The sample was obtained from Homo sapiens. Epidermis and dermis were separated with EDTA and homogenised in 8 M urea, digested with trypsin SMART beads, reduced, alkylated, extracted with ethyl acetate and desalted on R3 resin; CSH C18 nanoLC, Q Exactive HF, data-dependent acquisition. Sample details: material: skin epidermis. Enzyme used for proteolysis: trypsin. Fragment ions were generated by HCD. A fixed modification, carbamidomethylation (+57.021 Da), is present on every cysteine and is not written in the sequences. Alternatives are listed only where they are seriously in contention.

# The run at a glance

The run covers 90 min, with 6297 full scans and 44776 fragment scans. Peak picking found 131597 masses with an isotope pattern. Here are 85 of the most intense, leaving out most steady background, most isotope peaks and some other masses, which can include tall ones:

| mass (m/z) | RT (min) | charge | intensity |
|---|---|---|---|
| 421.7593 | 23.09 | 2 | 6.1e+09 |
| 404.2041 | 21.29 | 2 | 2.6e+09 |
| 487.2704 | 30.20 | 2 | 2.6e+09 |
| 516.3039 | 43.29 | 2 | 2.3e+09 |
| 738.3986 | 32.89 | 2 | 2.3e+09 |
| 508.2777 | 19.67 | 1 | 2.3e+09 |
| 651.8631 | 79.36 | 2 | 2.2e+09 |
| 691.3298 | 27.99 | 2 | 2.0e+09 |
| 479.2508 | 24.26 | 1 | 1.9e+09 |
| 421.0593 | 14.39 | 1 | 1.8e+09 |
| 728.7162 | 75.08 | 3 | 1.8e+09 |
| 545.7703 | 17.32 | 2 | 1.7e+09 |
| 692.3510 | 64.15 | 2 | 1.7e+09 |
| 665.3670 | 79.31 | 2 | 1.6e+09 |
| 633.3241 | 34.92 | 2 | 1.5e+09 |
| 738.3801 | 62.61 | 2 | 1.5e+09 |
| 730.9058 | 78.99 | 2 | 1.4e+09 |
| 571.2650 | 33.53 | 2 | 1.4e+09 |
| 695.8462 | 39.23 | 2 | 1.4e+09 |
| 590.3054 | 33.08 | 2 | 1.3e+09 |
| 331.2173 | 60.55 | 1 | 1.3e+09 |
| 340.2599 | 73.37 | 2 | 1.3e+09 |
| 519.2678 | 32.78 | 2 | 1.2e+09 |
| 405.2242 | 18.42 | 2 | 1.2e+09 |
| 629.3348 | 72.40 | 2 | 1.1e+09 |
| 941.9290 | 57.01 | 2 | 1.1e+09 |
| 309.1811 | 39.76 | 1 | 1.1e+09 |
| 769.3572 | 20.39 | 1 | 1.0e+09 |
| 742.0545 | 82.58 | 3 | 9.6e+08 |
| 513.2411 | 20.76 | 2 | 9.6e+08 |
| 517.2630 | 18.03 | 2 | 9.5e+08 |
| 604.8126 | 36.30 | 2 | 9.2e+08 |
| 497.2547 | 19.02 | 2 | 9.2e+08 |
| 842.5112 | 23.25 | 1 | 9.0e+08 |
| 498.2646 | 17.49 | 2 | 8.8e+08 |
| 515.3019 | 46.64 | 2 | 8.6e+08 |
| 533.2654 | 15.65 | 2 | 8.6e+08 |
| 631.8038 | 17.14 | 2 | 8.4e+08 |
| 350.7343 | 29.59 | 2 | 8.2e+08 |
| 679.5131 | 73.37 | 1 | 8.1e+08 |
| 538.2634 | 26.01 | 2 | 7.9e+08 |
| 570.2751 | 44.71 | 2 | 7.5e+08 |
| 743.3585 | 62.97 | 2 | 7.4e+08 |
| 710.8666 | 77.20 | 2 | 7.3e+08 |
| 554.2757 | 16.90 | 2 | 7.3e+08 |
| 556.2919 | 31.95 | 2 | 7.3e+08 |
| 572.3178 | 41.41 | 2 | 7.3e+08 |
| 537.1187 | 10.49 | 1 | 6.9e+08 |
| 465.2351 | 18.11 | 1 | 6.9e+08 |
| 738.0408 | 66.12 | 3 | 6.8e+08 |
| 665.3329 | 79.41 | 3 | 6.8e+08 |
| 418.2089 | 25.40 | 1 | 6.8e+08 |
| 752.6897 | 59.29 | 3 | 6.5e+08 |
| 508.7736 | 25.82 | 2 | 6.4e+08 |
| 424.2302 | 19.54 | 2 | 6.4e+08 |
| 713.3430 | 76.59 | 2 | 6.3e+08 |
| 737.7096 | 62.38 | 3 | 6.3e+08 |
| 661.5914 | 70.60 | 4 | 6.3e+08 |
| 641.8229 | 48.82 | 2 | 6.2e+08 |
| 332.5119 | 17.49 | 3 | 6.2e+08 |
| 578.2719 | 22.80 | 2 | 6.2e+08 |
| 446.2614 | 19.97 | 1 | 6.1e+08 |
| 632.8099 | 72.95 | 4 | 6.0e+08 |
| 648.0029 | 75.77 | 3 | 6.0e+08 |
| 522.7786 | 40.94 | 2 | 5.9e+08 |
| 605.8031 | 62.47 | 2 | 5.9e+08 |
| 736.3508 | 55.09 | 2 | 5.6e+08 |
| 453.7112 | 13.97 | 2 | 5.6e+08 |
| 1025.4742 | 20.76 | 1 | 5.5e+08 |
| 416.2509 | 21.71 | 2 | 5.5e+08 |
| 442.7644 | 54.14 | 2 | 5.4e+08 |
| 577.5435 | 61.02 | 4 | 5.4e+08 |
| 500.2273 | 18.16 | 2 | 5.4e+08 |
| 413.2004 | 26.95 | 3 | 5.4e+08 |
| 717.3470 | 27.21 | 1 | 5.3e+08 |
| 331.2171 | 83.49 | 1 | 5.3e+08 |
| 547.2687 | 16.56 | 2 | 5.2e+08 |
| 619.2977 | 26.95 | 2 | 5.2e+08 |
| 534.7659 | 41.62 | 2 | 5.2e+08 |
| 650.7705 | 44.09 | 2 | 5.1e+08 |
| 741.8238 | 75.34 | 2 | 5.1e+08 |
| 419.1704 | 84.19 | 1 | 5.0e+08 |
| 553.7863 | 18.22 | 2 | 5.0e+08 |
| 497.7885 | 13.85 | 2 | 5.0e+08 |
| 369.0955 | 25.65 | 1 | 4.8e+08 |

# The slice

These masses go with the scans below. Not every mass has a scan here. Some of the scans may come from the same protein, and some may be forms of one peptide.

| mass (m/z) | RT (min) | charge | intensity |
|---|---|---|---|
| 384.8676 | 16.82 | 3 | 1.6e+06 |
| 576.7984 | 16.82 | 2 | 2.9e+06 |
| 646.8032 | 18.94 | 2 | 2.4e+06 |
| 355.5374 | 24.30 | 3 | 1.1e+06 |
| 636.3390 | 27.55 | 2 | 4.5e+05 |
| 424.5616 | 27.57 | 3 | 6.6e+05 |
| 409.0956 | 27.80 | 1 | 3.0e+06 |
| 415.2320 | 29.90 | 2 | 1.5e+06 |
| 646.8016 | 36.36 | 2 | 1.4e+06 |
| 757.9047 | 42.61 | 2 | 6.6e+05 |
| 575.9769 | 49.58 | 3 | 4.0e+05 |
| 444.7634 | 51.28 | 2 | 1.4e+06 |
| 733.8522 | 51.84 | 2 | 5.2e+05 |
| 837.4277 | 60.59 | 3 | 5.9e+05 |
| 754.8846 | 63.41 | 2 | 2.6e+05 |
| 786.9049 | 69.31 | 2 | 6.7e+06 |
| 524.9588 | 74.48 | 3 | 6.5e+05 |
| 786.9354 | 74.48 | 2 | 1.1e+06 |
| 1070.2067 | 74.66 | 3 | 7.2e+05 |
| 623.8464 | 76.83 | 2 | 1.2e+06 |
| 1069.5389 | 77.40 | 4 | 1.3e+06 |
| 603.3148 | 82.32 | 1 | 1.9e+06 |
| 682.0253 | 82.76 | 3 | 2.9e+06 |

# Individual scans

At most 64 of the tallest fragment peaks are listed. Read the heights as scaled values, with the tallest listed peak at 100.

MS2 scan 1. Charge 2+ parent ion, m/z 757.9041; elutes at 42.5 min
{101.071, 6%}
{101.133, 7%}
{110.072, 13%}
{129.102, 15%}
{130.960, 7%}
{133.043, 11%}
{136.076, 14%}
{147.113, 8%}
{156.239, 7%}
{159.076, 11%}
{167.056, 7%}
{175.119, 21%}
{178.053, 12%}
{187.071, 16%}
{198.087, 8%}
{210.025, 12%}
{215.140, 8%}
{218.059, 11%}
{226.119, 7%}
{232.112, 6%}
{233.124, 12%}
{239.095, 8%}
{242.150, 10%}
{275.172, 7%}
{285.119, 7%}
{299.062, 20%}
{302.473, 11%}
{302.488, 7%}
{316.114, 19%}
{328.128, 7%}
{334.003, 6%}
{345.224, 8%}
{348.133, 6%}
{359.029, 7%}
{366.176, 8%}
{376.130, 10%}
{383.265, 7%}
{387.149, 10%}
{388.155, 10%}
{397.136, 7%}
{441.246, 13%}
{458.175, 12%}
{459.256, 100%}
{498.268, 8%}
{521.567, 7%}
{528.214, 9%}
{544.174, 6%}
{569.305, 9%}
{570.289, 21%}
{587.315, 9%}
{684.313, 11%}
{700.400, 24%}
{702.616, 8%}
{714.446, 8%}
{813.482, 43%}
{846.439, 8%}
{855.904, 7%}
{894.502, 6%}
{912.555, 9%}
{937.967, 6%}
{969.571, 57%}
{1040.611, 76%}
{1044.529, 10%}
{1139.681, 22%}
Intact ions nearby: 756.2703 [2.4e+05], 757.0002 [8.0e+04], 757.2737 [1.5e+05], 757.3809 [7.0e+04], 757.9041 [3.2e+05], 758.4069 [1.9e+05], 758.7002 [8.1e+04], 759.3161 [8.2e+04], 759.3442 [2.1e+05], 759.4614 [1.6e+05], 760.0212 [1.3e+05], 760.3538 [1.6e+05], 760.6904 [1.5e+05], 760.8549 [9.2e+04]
Top candidate: GTGCVAGVLLQPSGAK (99%)
Source protein: Epiplakin (EPPK1, P58107)
Annotation:
147.113: y1
275.172: y3
459.256: y5
587.315: y6
700.400: y7
813.482: y8
912.555: y9
969.571: y10
1040.611: y11
1139.681: y12
159.076: b2
376.130: b4
129.102: y1-H2O
441.246: y5-H2O
569.305: y6-H2O
570.289: y6-NH3
198.087: b3-H2O
684.313: b8-H2O
348.133: a4
218.059: internal GC
226.119: internal QP
242.150: internal LQ
383.265: internal GVLL
101.071: imm Q
133.043: imm C(cam)

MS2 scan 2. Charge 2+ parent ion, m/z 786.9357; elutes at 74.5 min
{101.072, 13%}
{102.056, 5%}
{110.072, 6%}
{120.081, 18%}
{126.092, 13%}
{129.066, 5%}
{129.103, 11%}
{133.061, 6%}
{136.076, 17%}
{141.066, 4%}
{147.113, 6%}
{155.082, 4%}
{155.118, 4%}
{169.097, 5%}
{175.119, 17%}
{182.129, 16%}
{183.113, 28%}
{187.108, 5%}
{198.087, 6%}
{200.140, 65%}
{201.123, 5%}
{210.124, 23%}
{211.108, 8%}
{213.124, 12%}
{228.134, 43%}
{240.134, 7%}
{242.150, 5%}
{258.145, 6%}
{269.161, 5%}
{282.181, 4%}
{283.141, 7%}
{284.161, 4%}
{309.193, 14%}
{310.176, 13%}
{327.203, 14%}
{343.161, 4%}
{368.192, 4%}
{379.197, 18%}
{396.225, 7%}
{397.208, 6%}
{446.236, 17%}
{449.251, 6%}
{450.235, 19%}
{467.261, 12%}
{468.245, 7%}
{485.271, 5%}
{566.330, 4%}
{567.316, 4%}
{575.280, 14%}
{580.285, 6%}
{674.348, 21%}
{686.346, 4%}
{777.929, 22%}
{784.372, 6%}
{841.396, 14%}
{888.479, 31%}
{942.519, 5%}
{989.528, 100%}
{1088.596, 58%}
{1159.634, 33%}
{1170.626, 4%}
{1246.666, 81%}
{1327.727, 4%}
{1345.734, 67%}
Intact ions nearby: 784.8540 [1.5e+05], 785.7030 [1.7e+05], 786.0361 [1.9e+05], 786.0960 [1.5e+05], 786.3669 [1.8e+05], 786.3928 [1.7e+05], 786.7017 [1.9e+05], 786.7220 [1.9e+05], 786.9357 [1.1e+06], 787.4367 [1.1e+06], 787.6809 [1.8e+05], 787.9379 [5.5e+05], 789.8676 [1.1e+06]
Top candidate: QVVSAVTTLVEAAER (99%)
Source protein: Epiplakin (EPPK1, P58107)
Annotation:
175.119: y1
446.236: y4
575.280: y5
674.348: y6
888.479: y8
989.528: y9
1088.596: y10
1159.634: y11
1246.666: y12
1345.734: y13
228.134: b2
327.203: b3
485.271: b5
1327.727: y13-H2O
210.124: b2-H2O
211.108: b2-NH3
309.193: b3-H2O
310.176: b3-NH3
396.225: b4-H2O
397.208: b4-NH3
467.261: b5-H2O
468.245: b5-NH3
566.330: b6-H2O
567.316: b6-NH3
101.072: a1
200.140: a2
777.929: parent-H2O²⁺
169.097: internal VS-H2O
183.113: internal VT-H2O
187.108: internal VS
201.123: internal VT
240.134: internal VSA-H2O
258.145: internal VSA
102.056: imm E

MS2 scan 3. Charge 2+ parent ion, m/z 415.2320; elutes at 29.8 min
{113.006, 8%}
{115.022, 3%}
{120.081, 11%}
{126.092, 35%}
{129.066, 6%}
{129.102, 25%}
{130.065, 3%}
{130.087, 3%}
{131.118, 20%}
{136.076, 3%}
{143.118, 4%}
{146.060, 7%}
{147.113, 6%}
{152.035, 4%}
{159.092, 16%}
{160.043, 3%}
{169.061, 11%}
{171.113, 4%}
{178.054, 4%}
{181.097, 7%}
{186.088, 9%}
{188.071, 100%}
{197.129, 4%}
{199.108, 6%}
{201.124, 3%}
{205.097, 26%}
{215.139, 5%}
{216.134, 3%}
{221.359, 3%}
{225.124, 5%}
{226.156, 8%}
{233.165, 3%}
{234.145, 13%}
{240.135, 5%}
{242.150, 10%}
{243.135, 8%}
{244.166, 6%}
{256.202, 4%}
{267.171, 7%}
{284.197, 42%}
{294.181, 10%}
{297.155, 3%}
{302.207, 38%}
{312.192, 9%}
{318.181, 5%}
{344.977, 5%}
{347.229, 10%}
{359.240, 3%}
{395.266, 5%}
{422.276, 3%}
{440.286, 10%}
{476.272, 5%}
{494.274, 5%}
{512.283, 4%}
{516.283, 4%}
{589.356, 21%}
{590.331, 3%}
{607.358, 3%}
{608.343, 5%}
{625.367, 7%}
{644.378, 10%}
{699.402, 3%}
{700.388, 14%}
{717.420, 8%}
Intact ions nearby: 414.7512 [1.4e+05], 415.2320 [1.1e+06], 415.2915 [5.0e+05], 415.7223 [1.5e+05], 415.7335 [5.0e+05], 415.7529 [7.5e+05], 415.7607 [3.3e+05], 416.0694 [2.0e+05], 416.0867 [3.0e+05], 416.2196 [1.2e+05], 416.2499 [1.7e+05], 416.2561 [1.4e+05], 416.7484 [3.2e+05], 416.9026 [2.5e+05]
Top candidate: GQKPTLW (95%)
Source protein: Epiplakin (EPPK1, P58107)
Annotation:
205.097: y1
318.181: y2
516.283: y4
644.378: y5
186.088: b2
512.283: b5
625.367: b6
169.061: b2-NH3
297.155: b3-NH3
494.274: b5-H2O
607.358: b6-H2O
608.343: b6-NH3
159.092: imm W

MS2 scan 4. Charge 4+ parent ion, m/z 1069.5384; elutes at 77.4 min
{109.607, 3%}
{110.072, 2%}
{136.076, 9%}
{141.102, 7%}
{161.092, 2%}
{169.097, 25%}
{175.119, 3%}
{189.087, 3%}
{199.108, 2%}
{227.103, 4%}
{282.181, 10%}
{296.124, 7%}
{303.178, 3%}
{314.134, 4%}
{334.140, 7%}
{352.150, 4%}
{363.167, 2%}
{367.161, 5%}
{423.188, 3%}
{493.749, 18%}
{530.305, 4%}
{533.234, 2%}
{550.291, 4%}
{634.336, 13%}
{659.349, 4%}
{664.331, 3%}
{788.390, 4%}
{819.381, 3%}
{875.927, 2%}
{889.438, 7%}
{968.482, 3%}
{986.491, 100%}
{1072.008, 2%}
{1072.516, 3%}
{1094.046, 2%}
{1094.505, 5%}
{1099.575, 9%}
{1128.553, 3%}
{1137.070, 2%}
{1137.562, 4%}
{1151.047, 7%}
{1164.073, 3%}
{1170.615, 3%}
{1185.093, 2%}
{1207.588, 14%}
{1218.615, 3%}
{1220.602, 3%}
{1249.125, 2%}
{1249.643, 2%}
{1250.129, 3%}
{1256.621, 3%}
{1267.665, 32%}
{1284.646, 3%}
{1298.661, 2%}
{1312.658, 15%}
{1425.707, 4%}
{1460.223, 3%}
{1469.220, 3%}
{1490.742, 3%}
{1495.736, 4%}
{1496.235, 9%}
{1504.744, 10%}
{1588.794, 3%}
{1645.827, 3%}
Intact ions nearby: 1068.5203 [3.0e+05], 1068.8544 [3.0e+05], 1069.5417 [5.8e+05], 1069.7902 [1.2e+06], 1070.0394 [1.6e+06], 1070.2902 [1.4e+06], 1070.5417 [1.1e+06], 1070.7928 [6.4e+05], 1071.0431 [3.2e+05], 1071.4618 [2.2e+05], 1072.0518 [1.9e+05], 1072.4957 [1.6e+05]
Top candidate: TSYAQLLEECPRDETSGLHLLPLPESAPALPTEEQVQR (99%)
Source protein: Epiplakin (EPPK1, P58107)
Annotation:
175.119: y1
303.178: y2
530.305: y4
659.349: y5
788.390: y6
889.438: y7
986.491: y8
493.749: y8²⁺
1099.575: y9
550.291: y9²⁺
1170.615: y10
1267.665: y11
634.336: y11²⁺
189.087: b2
352.150: b3
423.188: b4
664.331: b6
1094.505: b19²⁺
1151.047: b20²⁺
1207.588: b21²⁺
1312.658: b23²⁺
1469.220: b26²⁺
1504.744: b27²⁺
1588.794: b29²⁺
968.482: y8-H2O
334.140: b3-H2O
533.234: b5-H2O
1460.223: b26-H2O²⁺
1495.736: b27-H2O²⁺
1496.235: b27-NH3²⁺
161.092: a2
1425.707: parent³⁺
141.102: internal AP-CO
169.097: internal AP
199.108: internal PT
227.103: internal PE
282.181: internal PAL
296.124: internal PES-H2O
314.134: internal PES
363.167: internal YAQ
110.072: imm H
136.076: imm Y

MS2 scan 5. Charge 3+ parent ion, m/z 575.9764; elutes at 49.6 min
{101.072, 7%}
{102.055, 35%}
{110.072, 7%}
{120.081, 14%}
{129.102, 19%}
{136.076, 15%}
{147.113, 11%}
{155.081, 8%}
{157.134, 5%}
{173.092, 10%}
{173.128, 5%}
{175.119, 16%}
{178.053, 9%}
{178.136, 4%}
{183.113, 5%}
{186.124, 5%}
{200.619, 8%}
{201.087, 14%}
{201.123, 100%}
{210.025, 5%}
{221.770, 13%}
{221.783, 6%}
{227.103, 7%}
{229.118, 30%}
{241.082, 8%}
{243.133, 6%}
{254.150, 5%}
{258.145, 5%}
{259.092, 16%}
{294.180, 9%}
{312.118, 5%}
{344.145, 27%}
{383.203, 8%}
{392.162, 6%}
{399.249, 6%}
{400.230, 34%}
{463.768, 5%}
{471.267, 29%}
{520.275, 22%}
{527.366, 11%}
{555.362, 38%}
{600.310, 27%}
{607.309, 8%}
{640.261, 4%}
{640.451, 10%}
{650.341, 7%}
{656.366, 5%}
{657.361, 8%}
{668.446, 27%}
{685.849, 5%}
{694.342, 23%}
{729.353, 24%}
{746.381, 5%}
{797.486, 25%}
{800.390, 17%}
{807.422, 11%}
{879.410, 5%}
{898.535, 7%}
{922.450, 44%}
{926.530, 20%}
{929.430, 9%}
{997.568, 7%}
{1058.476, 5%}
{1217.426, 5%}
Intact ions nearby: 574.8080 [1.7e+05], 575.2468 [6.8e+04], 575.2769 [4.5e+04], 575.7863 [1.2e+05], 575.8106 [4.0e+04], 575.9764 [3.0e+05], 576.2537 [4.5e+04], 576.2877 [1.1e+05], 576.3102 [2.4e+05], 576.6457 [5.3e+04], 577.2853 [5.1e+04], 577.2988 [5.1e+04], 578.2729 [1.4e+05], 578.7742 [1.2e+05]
Top candidate: RLTAIIEEAEEAPGAR (99%)
Source protein: Epiplakin (EPPK1, P58107)
Annotation:
175.119: y1
400.230: y4
200.619: y4²⁺
471.267: y5
600.310: y6
729.353: y7
800.390: y8
929.430: y9
1058.476: y10
186.124: b3²⁺
555.362: b5
668.446: b6
797.486: b7
399.249: b7²⁺
926.530: b8
463.768: b8²⁺
997.568: b9
383.203: y4-NH3
527.366: a5
640.451: a6
898.535: a8
102.055: imm E

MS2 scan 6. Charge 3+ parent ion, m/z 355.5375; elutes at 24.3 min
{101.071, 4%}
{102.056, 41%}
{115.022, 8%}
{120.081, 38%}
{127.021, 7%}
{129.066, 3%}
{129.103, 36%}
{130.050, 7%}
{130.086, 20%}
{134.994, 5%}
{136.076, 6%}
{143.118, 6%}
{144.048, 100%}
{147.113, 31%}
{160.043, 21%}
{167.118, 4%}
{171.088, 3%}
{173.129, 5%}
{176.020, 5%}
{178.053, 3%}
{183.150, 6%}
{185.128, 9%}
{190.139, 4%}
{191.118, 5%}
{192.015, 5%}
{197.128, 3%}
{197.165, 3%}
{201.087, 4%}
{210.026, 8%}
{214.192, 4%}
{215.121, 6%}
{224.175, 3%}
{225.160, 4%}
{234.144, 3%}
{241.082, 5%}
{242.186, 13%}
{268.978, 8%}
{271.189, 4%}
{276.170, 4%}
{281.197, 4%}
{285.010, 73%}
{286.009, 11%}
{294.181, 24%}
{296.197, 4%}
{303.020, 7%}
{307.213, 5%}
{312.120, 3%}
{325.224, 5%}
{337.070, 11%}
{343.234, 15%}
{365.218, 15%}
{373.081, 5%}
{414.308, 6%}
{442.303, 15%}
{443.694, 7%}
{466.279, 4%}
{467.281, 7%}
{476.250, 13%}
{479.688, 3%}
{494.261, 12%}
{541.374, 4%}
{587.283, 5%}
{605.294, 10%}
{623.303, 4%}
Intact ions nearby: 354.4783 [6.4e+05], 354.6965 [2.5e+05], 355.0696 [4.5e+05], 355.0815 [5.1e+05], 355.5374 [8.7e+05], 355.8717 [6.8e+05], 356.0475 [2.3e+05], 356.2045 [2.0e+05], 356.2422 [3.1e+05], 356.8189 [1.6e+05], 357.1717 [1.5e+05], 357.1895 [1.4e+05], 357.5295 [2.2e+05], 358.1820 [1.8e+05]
Top candidate: KLTVEEAFK (99%)
Source protein: Epiplakin (EPPK1, P58107)
Annotation:
147.113: y1
294.181: y2
365.218: y3
494.261: y4
623.303: y5
242.186: b2
343.234: b3
442.303: b4
129.103: y1-H2O
130.086: y1-NH3
276.170: y2-H2O
476.250: y4-H2O
605.294: y5-H2O
224.175: b2-H2O
225.160: b2-NH3
325.224: b3-H2O
214.192: a2
414.308: a4
102.056: imm E
120.081: imm F

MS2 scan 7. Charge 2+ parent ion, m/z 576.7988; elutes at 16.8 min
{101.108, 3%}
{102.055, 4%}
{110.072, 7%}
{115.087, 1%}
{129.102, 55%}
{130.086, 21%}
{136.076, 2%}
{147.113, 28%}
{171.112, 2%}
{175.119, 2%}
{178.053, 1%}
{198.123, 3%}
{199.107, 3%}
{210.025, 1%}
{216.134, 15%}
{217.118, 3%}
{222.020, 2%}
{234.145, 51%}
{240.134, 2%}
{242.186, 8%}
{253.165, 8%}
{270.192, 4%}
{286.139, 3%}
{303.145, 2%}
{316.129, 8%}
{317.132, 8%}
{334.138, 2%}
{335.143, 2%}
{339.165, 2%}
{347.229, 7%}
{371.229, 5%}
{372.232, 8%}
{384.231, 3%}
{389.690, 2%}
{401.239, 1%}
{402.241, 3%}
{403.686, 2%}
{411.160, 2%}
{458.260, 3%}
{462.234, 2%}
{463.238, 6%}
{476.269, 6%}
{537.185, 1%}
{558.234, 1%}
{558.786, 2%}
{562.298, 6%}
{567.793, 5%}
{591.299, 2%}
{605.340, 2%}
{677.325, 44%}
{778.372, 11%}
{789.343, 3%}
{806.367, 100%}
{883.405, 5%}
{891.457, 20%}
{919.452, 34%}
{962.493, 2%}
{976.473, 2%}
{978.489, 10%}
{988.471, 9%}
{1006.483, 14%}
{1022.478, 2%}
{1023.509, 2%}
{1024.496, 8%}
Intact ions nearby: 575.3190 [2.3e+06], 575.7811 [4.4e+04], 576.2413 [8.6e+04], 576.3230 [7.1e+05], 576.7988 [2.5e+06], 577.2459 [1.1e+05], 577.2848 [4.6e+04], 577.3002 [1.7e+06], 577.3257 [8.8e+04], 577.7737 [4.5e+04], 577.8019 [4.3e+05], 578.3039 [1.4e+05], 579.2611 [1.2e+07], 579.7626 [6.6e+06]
Top candidate: IRYEDEISK (99%)
Source protein: Keratin, type II cytoskeletal 80 (KRT80, Q6KB66) (or a close relative)
Annotation:
147.113: y1
234.145: y2
347.229: y3
476.269: y4
591.299: y5
883.405: y7
270.192: b2
562.298: b4
677.325: b5
339.165: b5²⁺
806.367: b6
403.686: b6²⁺
919.452: b7
1006.483: b8
129.102: y1-H2O
130.086: y1-NH3
216.134: y2-H2O
217.118: y2-NH3
458.260: y4-H2O
1022.478: y8-NH3
253.165: b2-NH3
789.343: b6-NH3
988.471: b8-H2O
778.372: a6
891.457: a7
978.489: a8
567.793: parent-H2O²⁺
537.185: internal YEDE
101.108: imm K
102.055: imm E
136.076: imm Y

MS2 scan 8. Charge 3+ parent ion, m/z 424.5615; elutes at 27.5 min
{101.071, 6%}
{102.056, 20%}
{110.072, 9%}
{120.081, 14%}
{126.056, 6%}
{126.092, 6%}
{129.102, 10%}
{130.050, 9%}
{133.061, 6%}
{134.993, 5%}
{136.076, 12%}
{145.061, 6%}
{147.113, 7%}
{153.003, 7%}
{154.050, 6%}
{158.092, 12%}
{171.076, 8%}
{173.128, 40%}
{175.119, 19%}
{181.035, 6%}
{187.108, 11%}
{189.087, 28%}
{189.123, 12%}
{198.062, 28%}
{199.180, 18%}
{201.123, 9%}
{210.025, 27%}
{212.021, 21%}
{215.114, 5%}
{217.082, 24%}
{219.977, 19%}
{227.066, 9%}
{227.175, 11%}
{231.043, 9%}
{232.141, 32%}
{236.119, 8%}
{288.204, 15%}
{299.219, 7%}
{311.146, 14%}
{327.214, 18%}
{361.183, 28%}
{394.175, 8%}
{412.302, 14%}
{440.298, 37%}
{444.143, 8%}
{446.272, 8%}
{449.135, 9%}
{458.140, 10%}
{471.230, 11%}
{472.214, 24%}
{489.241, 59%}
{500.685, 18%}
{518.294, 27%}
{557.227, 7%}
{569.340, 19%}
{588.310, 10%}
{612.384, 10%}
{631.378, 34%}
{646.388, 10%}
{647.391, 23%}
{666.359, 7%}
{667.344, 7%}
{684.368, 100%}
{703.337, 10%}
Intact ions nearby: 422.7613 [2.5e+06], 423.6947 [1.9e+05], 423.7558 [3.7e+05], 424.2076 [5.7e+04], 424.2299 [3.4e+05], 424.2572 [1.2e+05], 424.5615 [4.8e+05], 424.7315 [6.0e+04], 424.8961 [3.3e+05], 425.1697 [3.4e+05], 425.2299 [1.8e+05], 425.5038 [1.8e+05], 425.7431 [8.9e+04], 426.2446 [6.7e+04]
Top candidate: RGLLEDVQEGR (99%)
Source protein: Epiplakin (EPPK1, P58107)
Annotation:
175.119: y1
232.141: y2
361.183: y3
489.241: y4
588.310: y5
703.337: y6
327.214: b3
440.298: b4
569.340: b5
684.368: b6
158.092: y1-NH3
215.114: y2-NH3
471.230: y4-H2O
472.214: y4-NH3
236.119: y4-H2O²⁺
666.359: b6-H2O
667.344: b6-NH3
299.219: a3
412.302: a4
101.071: imm Q
102.056: imm E

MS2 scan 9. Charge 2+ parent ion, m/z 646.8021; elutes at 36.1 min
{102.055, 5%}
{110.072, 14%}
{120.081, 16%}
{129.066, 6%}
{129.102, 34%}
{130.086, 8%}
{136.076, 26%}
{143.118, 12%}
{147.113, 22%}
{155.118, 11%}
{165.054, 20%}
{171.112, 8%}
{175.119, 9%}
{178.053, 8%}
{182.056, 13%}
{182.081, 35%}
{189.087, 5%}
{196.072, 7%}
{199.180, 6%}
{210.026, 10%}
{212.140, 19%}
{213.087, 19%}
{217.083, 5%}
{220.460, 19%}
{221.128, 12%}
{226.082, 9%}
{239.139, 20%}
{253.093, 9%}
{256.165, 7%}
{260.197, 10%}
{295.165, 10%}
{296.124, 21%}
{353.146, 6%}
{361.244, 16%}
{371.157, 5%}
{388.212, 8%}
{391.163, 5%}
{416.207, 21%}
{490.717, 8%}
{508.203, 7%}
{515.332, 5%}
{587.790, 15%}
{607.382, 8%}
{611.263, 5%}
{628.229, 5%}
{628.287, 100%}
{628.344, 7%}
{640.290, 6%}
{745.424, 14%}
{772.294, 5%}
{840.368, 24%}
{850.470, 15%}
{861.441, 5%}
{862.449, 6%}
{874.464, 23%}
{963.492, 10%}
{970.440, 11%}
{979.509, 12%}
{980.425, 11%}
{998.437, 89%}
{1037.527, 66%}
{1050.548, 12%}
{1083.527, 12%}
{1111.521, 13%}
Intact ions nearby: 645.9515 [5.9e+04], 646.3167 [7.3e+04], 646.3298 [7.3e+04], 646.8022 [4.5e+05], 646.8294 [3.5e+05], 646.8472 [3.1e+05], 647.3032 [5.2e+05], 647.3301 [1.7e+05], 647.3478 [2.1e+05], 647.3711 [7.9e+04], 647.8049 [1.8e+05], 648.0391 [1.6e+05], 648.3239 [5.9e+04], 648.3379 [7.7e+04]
Top candidate: RCVPDPDTGLY (99%)
Source protein: Epiplakin (EPPK1, P58107)
Annotation:
182.081: y1
295.165: y2
416.207: b3
628.287: b5
840.368: b7
998.437: b9
1111.521: b10
611.263: b5-NH3
980.425: b9-H2O
490.717: b9-H2O²⁺
388.212: a3
970.440: a9
1083.527: a10
371.157: internal PDTG
136.076: imm Y

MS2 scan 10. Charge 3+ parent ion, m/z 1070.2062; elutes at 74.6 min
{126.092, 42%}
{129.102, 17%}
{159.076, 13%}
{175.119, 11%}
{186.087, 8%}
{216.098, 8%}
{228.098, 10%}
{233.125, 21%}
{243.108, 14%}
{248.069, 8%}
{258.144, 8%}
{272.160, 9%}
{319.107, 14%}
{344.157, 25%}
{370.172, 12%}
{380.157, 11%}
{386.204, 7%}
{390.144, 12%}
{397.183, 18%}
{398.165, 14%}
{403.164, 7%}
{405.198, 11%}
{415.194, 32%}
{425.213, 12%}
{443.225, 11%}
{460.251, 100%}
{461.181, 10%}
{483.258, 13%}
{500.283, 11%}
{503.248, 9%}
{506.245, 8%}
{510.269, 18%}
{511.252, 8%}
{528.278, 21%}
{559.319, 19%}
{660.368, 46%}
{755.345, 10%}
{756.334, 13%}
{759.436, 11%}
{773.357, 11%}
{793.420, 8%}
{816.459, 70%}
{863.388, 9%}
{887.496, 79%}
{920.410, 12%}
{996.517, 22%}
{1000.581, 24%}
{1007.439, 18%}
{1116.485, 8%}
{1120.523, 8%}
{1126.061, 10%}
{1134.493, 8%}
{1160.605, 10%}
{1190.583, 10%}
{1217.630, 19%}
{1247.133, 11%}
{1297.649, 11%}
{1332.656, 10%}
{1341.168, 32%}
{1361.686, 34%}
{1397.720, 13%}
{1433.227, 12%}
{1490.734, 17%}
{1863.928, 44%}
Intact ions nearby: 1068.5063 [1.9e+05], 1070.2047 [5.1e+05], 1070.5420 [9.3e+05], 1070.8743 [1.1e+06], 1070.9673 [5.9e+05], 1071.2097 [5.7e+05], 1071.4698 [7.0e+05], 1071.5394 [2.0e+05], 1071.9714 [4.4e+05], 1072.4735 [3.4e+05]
Top candidate: TGGQALSTLECVKPYLEGSGCIAGVTVPSTR (99%)
Source protein: Epiplakin (EPPK1, P58107)
Annotation:
175.119: y1
460.251: y4
559.319: y5
660.368: y6
759.436: y7
816.459: y8
887.496: y9
1000.581: y10
1160.605: y11
1217.630: y12
1361.686: y14
1490.734: y15
1863.928: y18
996.517: y19²⁺
1126.061: y21²⁺
1190.583: y22²⁺
1247.133: y23²⁺
1297.649: y24²⁺
1341.168: y25²⁺
1397.720: y26²⁺
1433.227: y27²⁺
159.076: b2
216.098: b3
344.157: b4
415.194: b5
528.278: b6
443.225: y4-NH3
1332.656: y25-NH3²⁺
397.183: b5-H2O
398.165: b5-NH3
510.269: b6-H2O
511.252: b6-NH3
500.283: a6
186.087: internal GQ
243.108: internal GGQ
258.144: internal GVT
272.160: internal ALS
403.164: internal LEC
503.248: internal PYLE

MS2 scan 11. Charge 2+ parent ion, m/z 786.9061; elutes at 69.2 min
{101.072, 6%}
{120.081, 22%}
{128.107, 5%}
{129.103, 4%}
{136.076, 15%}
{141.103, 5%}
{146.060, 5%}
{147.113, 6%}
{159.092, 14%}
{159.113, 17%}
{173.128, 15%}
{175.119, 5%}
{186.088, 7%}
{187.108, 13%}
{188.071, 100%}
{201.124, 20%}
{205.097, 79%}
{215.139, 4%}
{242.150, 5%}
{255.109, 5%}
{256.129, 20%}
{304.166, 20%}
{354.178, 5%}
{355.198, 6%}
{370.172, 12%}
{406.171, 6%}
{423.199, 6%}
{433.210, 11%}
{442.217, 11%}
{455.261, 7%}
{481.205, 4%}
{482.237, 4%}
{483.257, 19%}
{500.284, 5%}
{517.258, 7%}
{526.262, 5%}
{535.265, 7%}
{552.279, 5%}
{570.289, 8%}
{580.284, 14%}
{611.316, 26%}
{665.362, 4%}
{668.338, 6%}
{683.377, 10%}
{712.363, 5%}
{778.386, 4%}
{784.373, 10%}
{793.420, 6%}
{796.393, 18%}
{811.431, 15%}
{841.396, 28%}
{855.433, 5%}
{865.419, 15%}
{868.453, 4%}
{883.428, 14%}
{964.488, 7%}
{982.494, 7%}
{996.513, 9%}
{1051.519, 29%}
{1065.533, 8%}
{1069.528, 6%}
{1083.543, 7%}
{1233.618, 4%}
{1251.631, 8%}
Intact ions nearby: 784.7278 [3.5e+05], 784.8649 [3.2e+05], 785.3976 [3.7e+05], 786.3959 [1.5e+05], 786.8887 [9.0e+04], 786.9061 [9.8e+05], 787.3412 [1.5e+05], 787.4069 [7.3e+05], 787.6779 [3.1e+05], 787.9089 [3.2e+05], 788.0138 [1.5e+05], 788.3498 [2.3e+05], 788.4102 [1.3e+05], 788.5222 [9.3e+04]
Top candidate: VTPGSGALQGQSVSVW (99%)
Source protein: Epiplakin (EPPK1, P58107)
Annotation:
205.097: y1
304.166: y2
201.124: b2
355.198: b4
570.289: b7
683.377: b8
811.431: b9
868.453: b10
996.513: b11
1083.543: b12
552.279: b7-H2O
665.362: b8-H2O
793.420: b9-H2O
1065.533: b12-H2O
1251.631: b14-H2O
173.128: a2
778.386: parent-NH3²⁺
242.150: internal GAL
256.129: internal TPG
370.172: internal PGSGA
483.257: internal PGSGAL
101.072: imm Q
159.092: imm W

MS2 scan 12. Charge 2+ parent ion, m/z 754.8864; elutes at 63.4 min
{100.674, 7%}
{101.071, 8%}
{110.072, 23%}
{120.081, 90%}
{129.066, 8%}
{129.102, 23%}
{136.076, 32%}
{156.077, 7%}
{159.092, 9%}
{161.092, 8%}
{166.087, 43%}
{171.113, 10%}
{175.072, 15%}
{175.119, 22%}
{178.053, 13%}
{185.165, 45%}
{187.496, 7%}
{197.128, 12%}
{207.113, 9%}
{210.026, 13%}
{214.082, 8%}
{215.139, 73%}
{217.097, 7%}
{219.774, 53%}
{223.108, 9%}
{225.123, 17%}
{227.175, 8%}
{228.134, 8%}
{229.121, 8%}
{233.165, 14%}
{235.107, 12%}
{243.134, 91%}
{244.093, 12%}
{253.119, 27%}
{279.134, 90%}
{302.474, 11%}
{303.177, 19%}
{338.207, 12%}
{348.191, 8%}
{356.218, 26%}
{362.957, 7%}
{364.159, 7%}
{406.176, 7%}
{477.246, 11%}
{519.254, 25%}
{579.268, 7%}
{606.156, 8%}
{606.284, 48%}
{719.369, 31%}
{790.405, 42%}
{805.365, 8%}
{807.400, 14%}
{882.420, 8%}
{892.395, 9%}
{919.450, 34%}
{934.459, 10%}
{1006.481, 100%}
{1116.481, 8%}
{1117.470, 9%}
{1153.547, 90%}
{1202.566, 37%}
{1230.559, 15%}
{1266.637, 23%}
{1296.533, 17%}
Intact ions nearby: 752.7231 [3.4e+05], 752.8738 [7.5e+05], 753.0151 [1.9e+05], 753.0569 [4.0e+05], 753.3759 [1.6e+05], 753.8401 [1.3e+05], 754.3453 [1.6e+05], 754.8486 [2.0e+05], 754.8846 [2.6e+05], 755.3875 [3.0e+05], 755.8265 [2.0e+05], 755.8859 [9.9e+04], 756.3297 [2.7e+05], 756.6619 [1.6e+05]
Top candidate: ELLFSEAISSEQR (99%)
Source protein: Epiplakin (EPPK1, P58107)
Annotation:
175.119: y1
303.177: y2
519.254: y4
606.284: y5
919.450: y8
1006.481: y9
1153.547: y10
1266.637: y11
243.134: b2
356.218: b3
719.369: b6
790.405: b7
225.123: b2-H2O
338.207: b3-H2O
215.139: a2
175.072: internal SS
207.113: internal FS-CO
217.097: internal FS-H2O
227.175: internal LL
235.107: internal FS
348.191: internal LFS
101.071: imm Q
120.081: imm F

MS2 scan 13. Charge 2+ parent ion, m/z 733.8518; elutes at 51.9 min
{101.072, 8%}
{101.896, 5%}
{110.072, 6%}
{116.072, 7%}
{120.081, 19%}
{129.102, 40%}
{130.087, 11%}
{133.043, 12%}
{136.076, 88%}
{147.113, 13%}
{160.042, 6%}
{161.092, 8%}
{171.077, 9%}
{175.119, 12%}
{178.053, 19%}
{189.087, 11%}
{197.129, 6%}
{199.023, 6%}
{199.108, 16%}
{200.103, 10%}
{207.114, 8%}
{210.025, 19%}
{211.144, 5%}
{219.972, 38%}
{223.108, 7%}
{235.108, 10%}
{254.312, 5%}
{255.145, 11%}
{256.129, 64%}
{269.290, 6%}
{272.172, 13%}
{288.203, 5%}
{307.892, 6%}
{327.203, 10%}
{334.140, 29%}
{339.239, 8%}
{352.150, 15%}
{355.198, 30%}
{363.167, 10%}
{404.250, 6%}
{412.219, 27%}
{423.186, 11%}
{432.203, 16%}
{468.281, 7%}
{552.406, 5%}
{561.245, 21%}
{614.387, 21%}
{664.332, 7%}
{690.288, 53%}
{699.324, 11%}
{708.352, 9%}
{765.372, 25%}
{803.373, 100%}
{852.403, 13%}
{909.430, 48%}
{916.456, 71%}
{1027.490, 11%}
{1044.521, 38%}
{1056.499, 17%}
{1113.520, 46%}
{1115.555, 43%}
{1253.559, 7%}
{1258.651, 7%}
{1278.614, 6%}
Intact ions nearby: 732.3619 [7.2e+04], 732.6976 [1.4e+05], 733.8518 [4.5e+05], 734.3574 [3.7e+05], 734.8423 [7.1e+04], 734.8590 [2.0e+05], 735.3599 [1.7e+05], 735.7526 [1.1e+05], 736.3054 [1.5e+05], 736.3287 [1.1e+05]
Compared with scan 4, the neutral mass is about 2808.44 Da lighter. Recurring here: that scan's b2, b3, b4, b6 and y1.
Top candidate: TSYAQLLEECPR (99%)
Source protein: Epiplakin (EPPK1, P58107)
Annotation:
175.119: y1
272.172: y2
432.203: y3
561.245: y4
690.288: y5
803.373: y6
916.456: y7
1044.521: y8
1115.555: y9
1278.614: y10
189.087: b2
352.150: b3
423.186: b4
664.332: b6
255.145: y2-NH3
1027.490: y8-NH3
171.077: b2-H2O
334.140: b3-H2O
161.092: a2
200.103: internal AQ
207.114: internal YA-CO
235.108: internal YA
363.167: internal YAQ
101.072: imm Q
133.043: imm C(cam)
136.076: imm Y

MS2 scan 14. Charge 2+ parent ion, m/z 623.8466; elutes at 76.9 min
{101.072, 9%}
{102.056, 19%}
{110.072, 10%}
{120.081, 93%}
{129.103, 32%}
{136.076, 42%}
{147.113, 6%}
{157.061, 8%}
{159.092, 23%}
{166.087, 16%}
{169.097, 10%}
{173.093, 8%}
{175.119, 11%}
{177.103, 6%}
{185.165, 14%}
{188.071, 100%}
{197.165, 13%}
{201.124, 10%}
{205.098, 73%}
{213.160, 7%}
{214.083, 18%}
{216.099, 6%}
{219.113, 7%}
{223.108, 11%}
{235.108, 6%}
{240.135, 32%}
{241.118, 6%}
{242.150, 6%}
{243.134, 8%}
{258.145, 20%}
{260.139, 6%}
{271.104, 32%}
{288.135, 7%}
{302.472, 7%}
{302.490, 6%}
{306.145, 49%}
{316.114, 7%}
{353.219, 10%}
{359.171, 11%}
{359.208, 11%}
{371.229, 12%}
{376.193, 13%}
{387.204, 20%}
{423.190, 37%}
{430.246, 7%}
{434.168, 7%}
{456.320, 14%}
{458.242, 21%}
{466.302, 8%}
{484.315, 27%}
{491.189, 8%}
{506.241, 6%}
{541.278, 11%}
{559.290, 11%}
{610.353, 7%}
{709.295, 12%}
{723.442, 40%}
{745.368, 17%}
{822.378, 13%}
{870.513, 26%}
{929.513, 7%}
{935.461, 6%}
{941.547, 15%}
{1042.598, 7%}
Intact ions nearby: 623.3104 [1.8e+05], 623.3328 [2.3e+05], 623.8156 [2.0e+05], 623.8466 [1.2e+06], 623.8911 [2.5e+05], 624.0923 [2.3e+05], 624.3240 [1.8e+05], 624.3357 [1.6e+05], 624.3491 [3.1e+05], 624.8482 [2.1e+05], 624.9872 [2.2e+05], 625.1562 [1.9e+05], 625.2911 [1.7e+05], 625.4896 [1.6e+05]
Top candidate: KELIPAAFATW (99%)
Source protein: Epiplakin (EPPK1, P58107)
Annotation:
205.098: y1
306.145: y2
258.145: b2
371.229: b3
484.315: b4
723.442: b7
870.513: b8
941.547: b9
1042.598: b10
288.135: y2-H2O
359.171: y3-H2O
506.241: y4-H2O
745.368: y7-H2O
240.135: b2-H2O
241.118: b2-NH3
353.219: b3-H2O
466.302: b4-H2O
456.320: a4
169.097: internal PA
173.093: internal AT
219.113: internal AF
243.134: internal EL
387.204: internal PAAF
458.242: internal PAAFA
559.290: internal PAAFAT
102.056: imm E
120.081: imm F
159.092: imm W

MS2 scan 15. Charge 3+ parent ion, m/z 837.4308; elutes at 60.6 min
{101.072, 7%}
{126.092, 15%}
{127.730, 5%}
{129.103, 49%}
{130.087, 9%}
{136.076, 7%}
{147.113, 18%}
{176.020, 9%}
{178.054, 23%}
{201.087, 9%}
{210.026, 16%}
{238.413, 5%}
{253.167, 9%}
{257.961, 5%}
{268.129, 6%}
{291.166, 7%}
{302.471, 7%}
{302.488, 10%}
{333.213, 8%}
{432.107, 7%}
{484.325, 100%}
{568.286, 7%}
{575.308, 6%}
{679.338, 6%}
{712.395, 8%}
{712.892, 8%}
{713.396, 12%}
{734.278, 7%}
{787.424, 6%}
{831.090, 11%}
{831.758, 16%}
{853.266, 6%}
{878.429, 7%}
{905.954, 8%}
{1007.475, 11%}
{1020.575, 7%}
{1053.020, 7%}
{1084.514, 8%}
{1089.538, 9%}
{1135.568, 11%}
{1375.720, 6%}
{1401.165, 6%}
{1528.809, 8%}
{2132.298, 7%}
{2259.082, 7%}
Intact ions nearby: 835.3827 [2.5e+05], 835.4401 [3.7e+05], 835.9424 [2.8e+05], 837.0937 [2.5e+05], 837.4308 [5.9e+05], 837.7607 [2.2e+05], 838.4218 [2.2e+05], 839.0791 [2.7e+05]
Top candidate: KTLDELSQGTTTVKEVAEMDSVK isolated at M+1 (90%)
Source protein: Epiplakin (EPPK1, P58107)
Annotation:
147.113: y1
333.213: y3
878.429: y8
1007.475: y9
1135.568: y10
568.286: y10²⁺
787.424: b7
129.103: y1-H2O
130.087: y1-NH3
831.090: parent-H2O³⁺
101.072: imm Q

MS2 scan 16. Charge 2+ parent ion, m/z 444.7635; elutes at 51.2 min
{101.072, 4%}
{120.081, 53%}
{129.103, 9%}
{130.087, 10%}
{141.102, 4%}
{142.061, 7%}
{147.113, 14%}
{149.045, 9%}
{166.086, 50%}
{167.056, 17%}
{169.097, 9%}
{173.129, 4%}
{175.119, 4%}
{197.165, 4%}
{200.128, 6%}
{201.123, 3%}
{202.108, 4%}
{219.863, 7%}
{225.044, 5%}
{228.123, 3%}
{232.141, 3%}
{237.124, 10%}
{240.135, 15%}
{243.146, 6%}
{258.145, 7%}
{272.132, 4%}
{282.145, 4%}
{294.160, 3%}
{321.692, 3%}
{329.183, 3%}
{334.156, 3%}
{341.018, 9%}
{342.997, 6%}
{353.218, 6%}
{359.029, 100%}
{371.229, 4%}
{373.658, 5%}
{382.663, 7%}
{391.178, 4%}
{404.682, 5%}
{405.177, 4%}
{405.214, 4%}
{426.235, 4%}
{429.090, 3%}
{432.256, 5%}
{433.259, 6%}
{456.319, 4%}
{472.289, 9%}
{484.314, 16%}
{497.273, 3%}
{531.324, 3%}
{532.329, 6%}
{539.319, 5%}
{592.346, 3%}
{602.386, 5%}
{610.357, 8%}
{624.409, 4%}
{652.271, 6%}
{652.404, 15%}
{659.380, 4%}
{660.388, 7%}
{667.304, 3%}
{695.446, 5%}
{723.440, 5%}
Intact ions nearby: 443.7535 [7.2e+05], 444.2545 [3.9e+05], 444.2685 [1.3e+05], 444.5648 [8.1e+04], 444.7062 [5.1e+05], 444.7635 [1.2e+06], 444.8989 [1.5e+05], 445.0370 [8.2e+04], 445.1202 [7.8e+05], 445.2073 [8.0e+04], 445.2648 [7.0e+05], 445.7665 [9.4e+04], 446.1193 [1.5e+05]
Compared with scan 14, this peptide measures about 358.17 Da lighter. Shared peaks include scan 14's b2, b3, b4 and b7.
Top candidate: KELIPAAF (95%)
Source protein: Epiplakin (EPPK1, P58107)
Annotation:
166.086: y1
237.124: y2
405.214: y4
258.145: b2
371.229: b3
484.314: b4
652.404: b6
723.440: b7
240.135: b2-H2O
353.218: b3-H2O
456.319: a4
624.409: a6
695.446: a7
120.081: imm F

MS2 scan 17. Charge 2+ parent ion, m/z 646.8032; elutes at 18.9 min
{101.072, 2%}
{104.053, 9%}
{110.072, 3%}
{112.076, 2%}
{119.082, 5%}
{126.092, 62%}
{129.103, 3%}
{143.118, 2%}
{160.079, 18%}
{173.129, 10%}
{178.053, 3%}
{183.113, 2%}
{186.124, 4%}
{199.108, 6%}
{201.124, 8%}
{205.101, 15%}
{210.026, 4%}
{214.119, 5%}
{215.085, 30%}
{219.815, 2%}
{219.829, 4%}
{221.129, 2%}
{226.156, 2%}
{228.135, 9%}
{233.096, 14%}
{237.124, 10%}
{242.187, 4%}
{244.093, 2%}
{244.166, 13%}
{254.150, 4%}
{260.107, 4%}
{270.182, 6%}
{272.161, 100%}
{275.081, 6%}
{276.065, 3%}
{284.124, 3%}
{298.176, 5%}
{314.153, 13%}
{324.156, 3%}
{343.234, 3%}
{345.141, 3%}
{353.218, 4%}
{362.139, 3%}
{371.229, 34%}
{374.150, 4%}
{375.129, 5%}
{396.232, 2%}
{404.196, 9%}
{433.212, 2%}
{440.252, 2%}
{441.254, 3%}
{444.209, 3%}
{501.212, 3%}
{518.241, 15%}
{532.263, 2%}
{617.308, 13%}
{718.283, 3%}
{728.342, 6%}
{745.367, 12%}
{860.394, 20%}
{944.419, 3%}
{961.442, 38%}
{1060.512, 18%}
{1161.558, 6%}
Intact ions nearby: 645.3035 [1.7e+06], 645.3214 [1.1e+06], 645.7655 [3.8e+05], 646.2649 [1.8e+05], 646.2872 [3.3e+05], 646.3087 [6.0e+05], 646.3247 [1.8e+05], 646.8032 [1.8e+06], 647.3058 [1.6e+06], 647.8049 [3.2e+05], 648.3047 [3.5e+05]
Top candidate: MTVTDQVNCPK (99%)
Source protein: Apolipoprotein D (APOD, P05090)
Annotation:
244.166: y2
404.196: y3
518.241: y4
617.308: y5
745.367: y6
860.394: y7
961.442: y8
1060.512: y9
1161.558: y10
233.096: b2
433.212: b4
129.103: y1-H2O
226.156: y2-H2O
501.212: y4-NH3
728.342: y6-NH3
944.419: y8-NH3
215.085: b2-H2O
314.153: b3-H2O
205.101: a2
345.141: internal TDQ
374.150: internal VNC
444.209: internal VTDQ
101.072: imm Q
104.053: imm M

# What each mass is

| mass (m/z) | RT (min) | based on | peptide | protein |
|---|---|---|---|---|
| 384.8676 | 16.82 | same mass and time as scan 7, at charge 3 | IRYEDEISK | KRT80 (or a close relative) |
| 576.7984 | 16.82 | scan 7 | IRYEDEISK | KRT80 (or a close relative) |
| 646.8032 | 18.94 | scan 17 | MTVTDQVNCPK | APOD |
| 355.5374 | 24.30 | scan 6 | KLTVEEAFK | EPPK1 |
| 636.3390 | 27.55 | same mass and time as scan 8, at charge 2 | RGLLEDVQEGR | EPPK1 |
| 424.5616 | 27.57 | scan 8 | RGLLEDVQEGR | EPPK1 |
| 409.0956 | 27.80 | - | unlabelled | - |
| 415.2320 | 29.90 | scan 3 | GQKPTLW | EPPK1 |
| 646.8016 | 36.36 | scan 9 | RCVPDPDTGLY | EPPK1 |
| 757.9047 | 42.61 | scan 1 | GTGCVAGVLLQPSGAK | EPPK1 |
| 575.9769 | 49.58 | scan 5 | RLTAIIEEAEEAPGAR | EPPK1 |
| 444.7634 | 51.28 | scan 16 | KELIPAAF | EPPK1 |
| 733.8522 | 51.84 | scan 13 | TSYAQLLEECPR | EPPK1 |
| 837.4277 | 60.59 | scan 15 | KTLDELSQGTTTVKEVAEMDSVK isolated at M+1 | EPPK1 |
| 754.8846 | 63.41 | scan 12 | ELLFSEAISSEQR | EPPK1 |
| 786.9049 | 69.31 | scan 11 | VTPGSGALQGQSVSVW | EPPK1 |
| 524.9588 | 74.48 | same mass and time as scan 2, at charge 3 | QVVSAVTTLVEAAER | EPPK1 |
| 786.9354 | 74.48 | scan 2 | QVVSAVTTLVEAAER | EPPK1 |
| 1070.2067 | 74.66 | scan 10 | TGGQALSTLECVKPYLEGSGCIAGVTVPSTR | EPPK1 |
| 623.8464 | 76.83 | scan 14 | KELIPAAFATW | EPPK1 |
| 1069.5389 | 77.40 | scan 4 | TSYAQLLEECPRDETSGLHLLPLPESAPALPTEEQVQR | EPPK1 |
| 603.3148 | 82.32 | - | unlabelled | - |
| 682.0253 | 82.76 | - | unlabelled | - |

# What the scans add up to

- Scans 1, 2, 3, 4, 5, 6, 8, 9, 10, 11, 12, 13, 14, 15 and 16: 15 peptides of Epiplakin (EPPK1, P58107). These scans cover residues 512-524, 1093-1130, 1159-1169, 1244-1259, 1500-1514, 1542-1564, 1622-1630, 1878-1908, 1919-1929, 2117-2123, 2403-2413, 2440-2455 and 2570-2585 of its 5088 residues.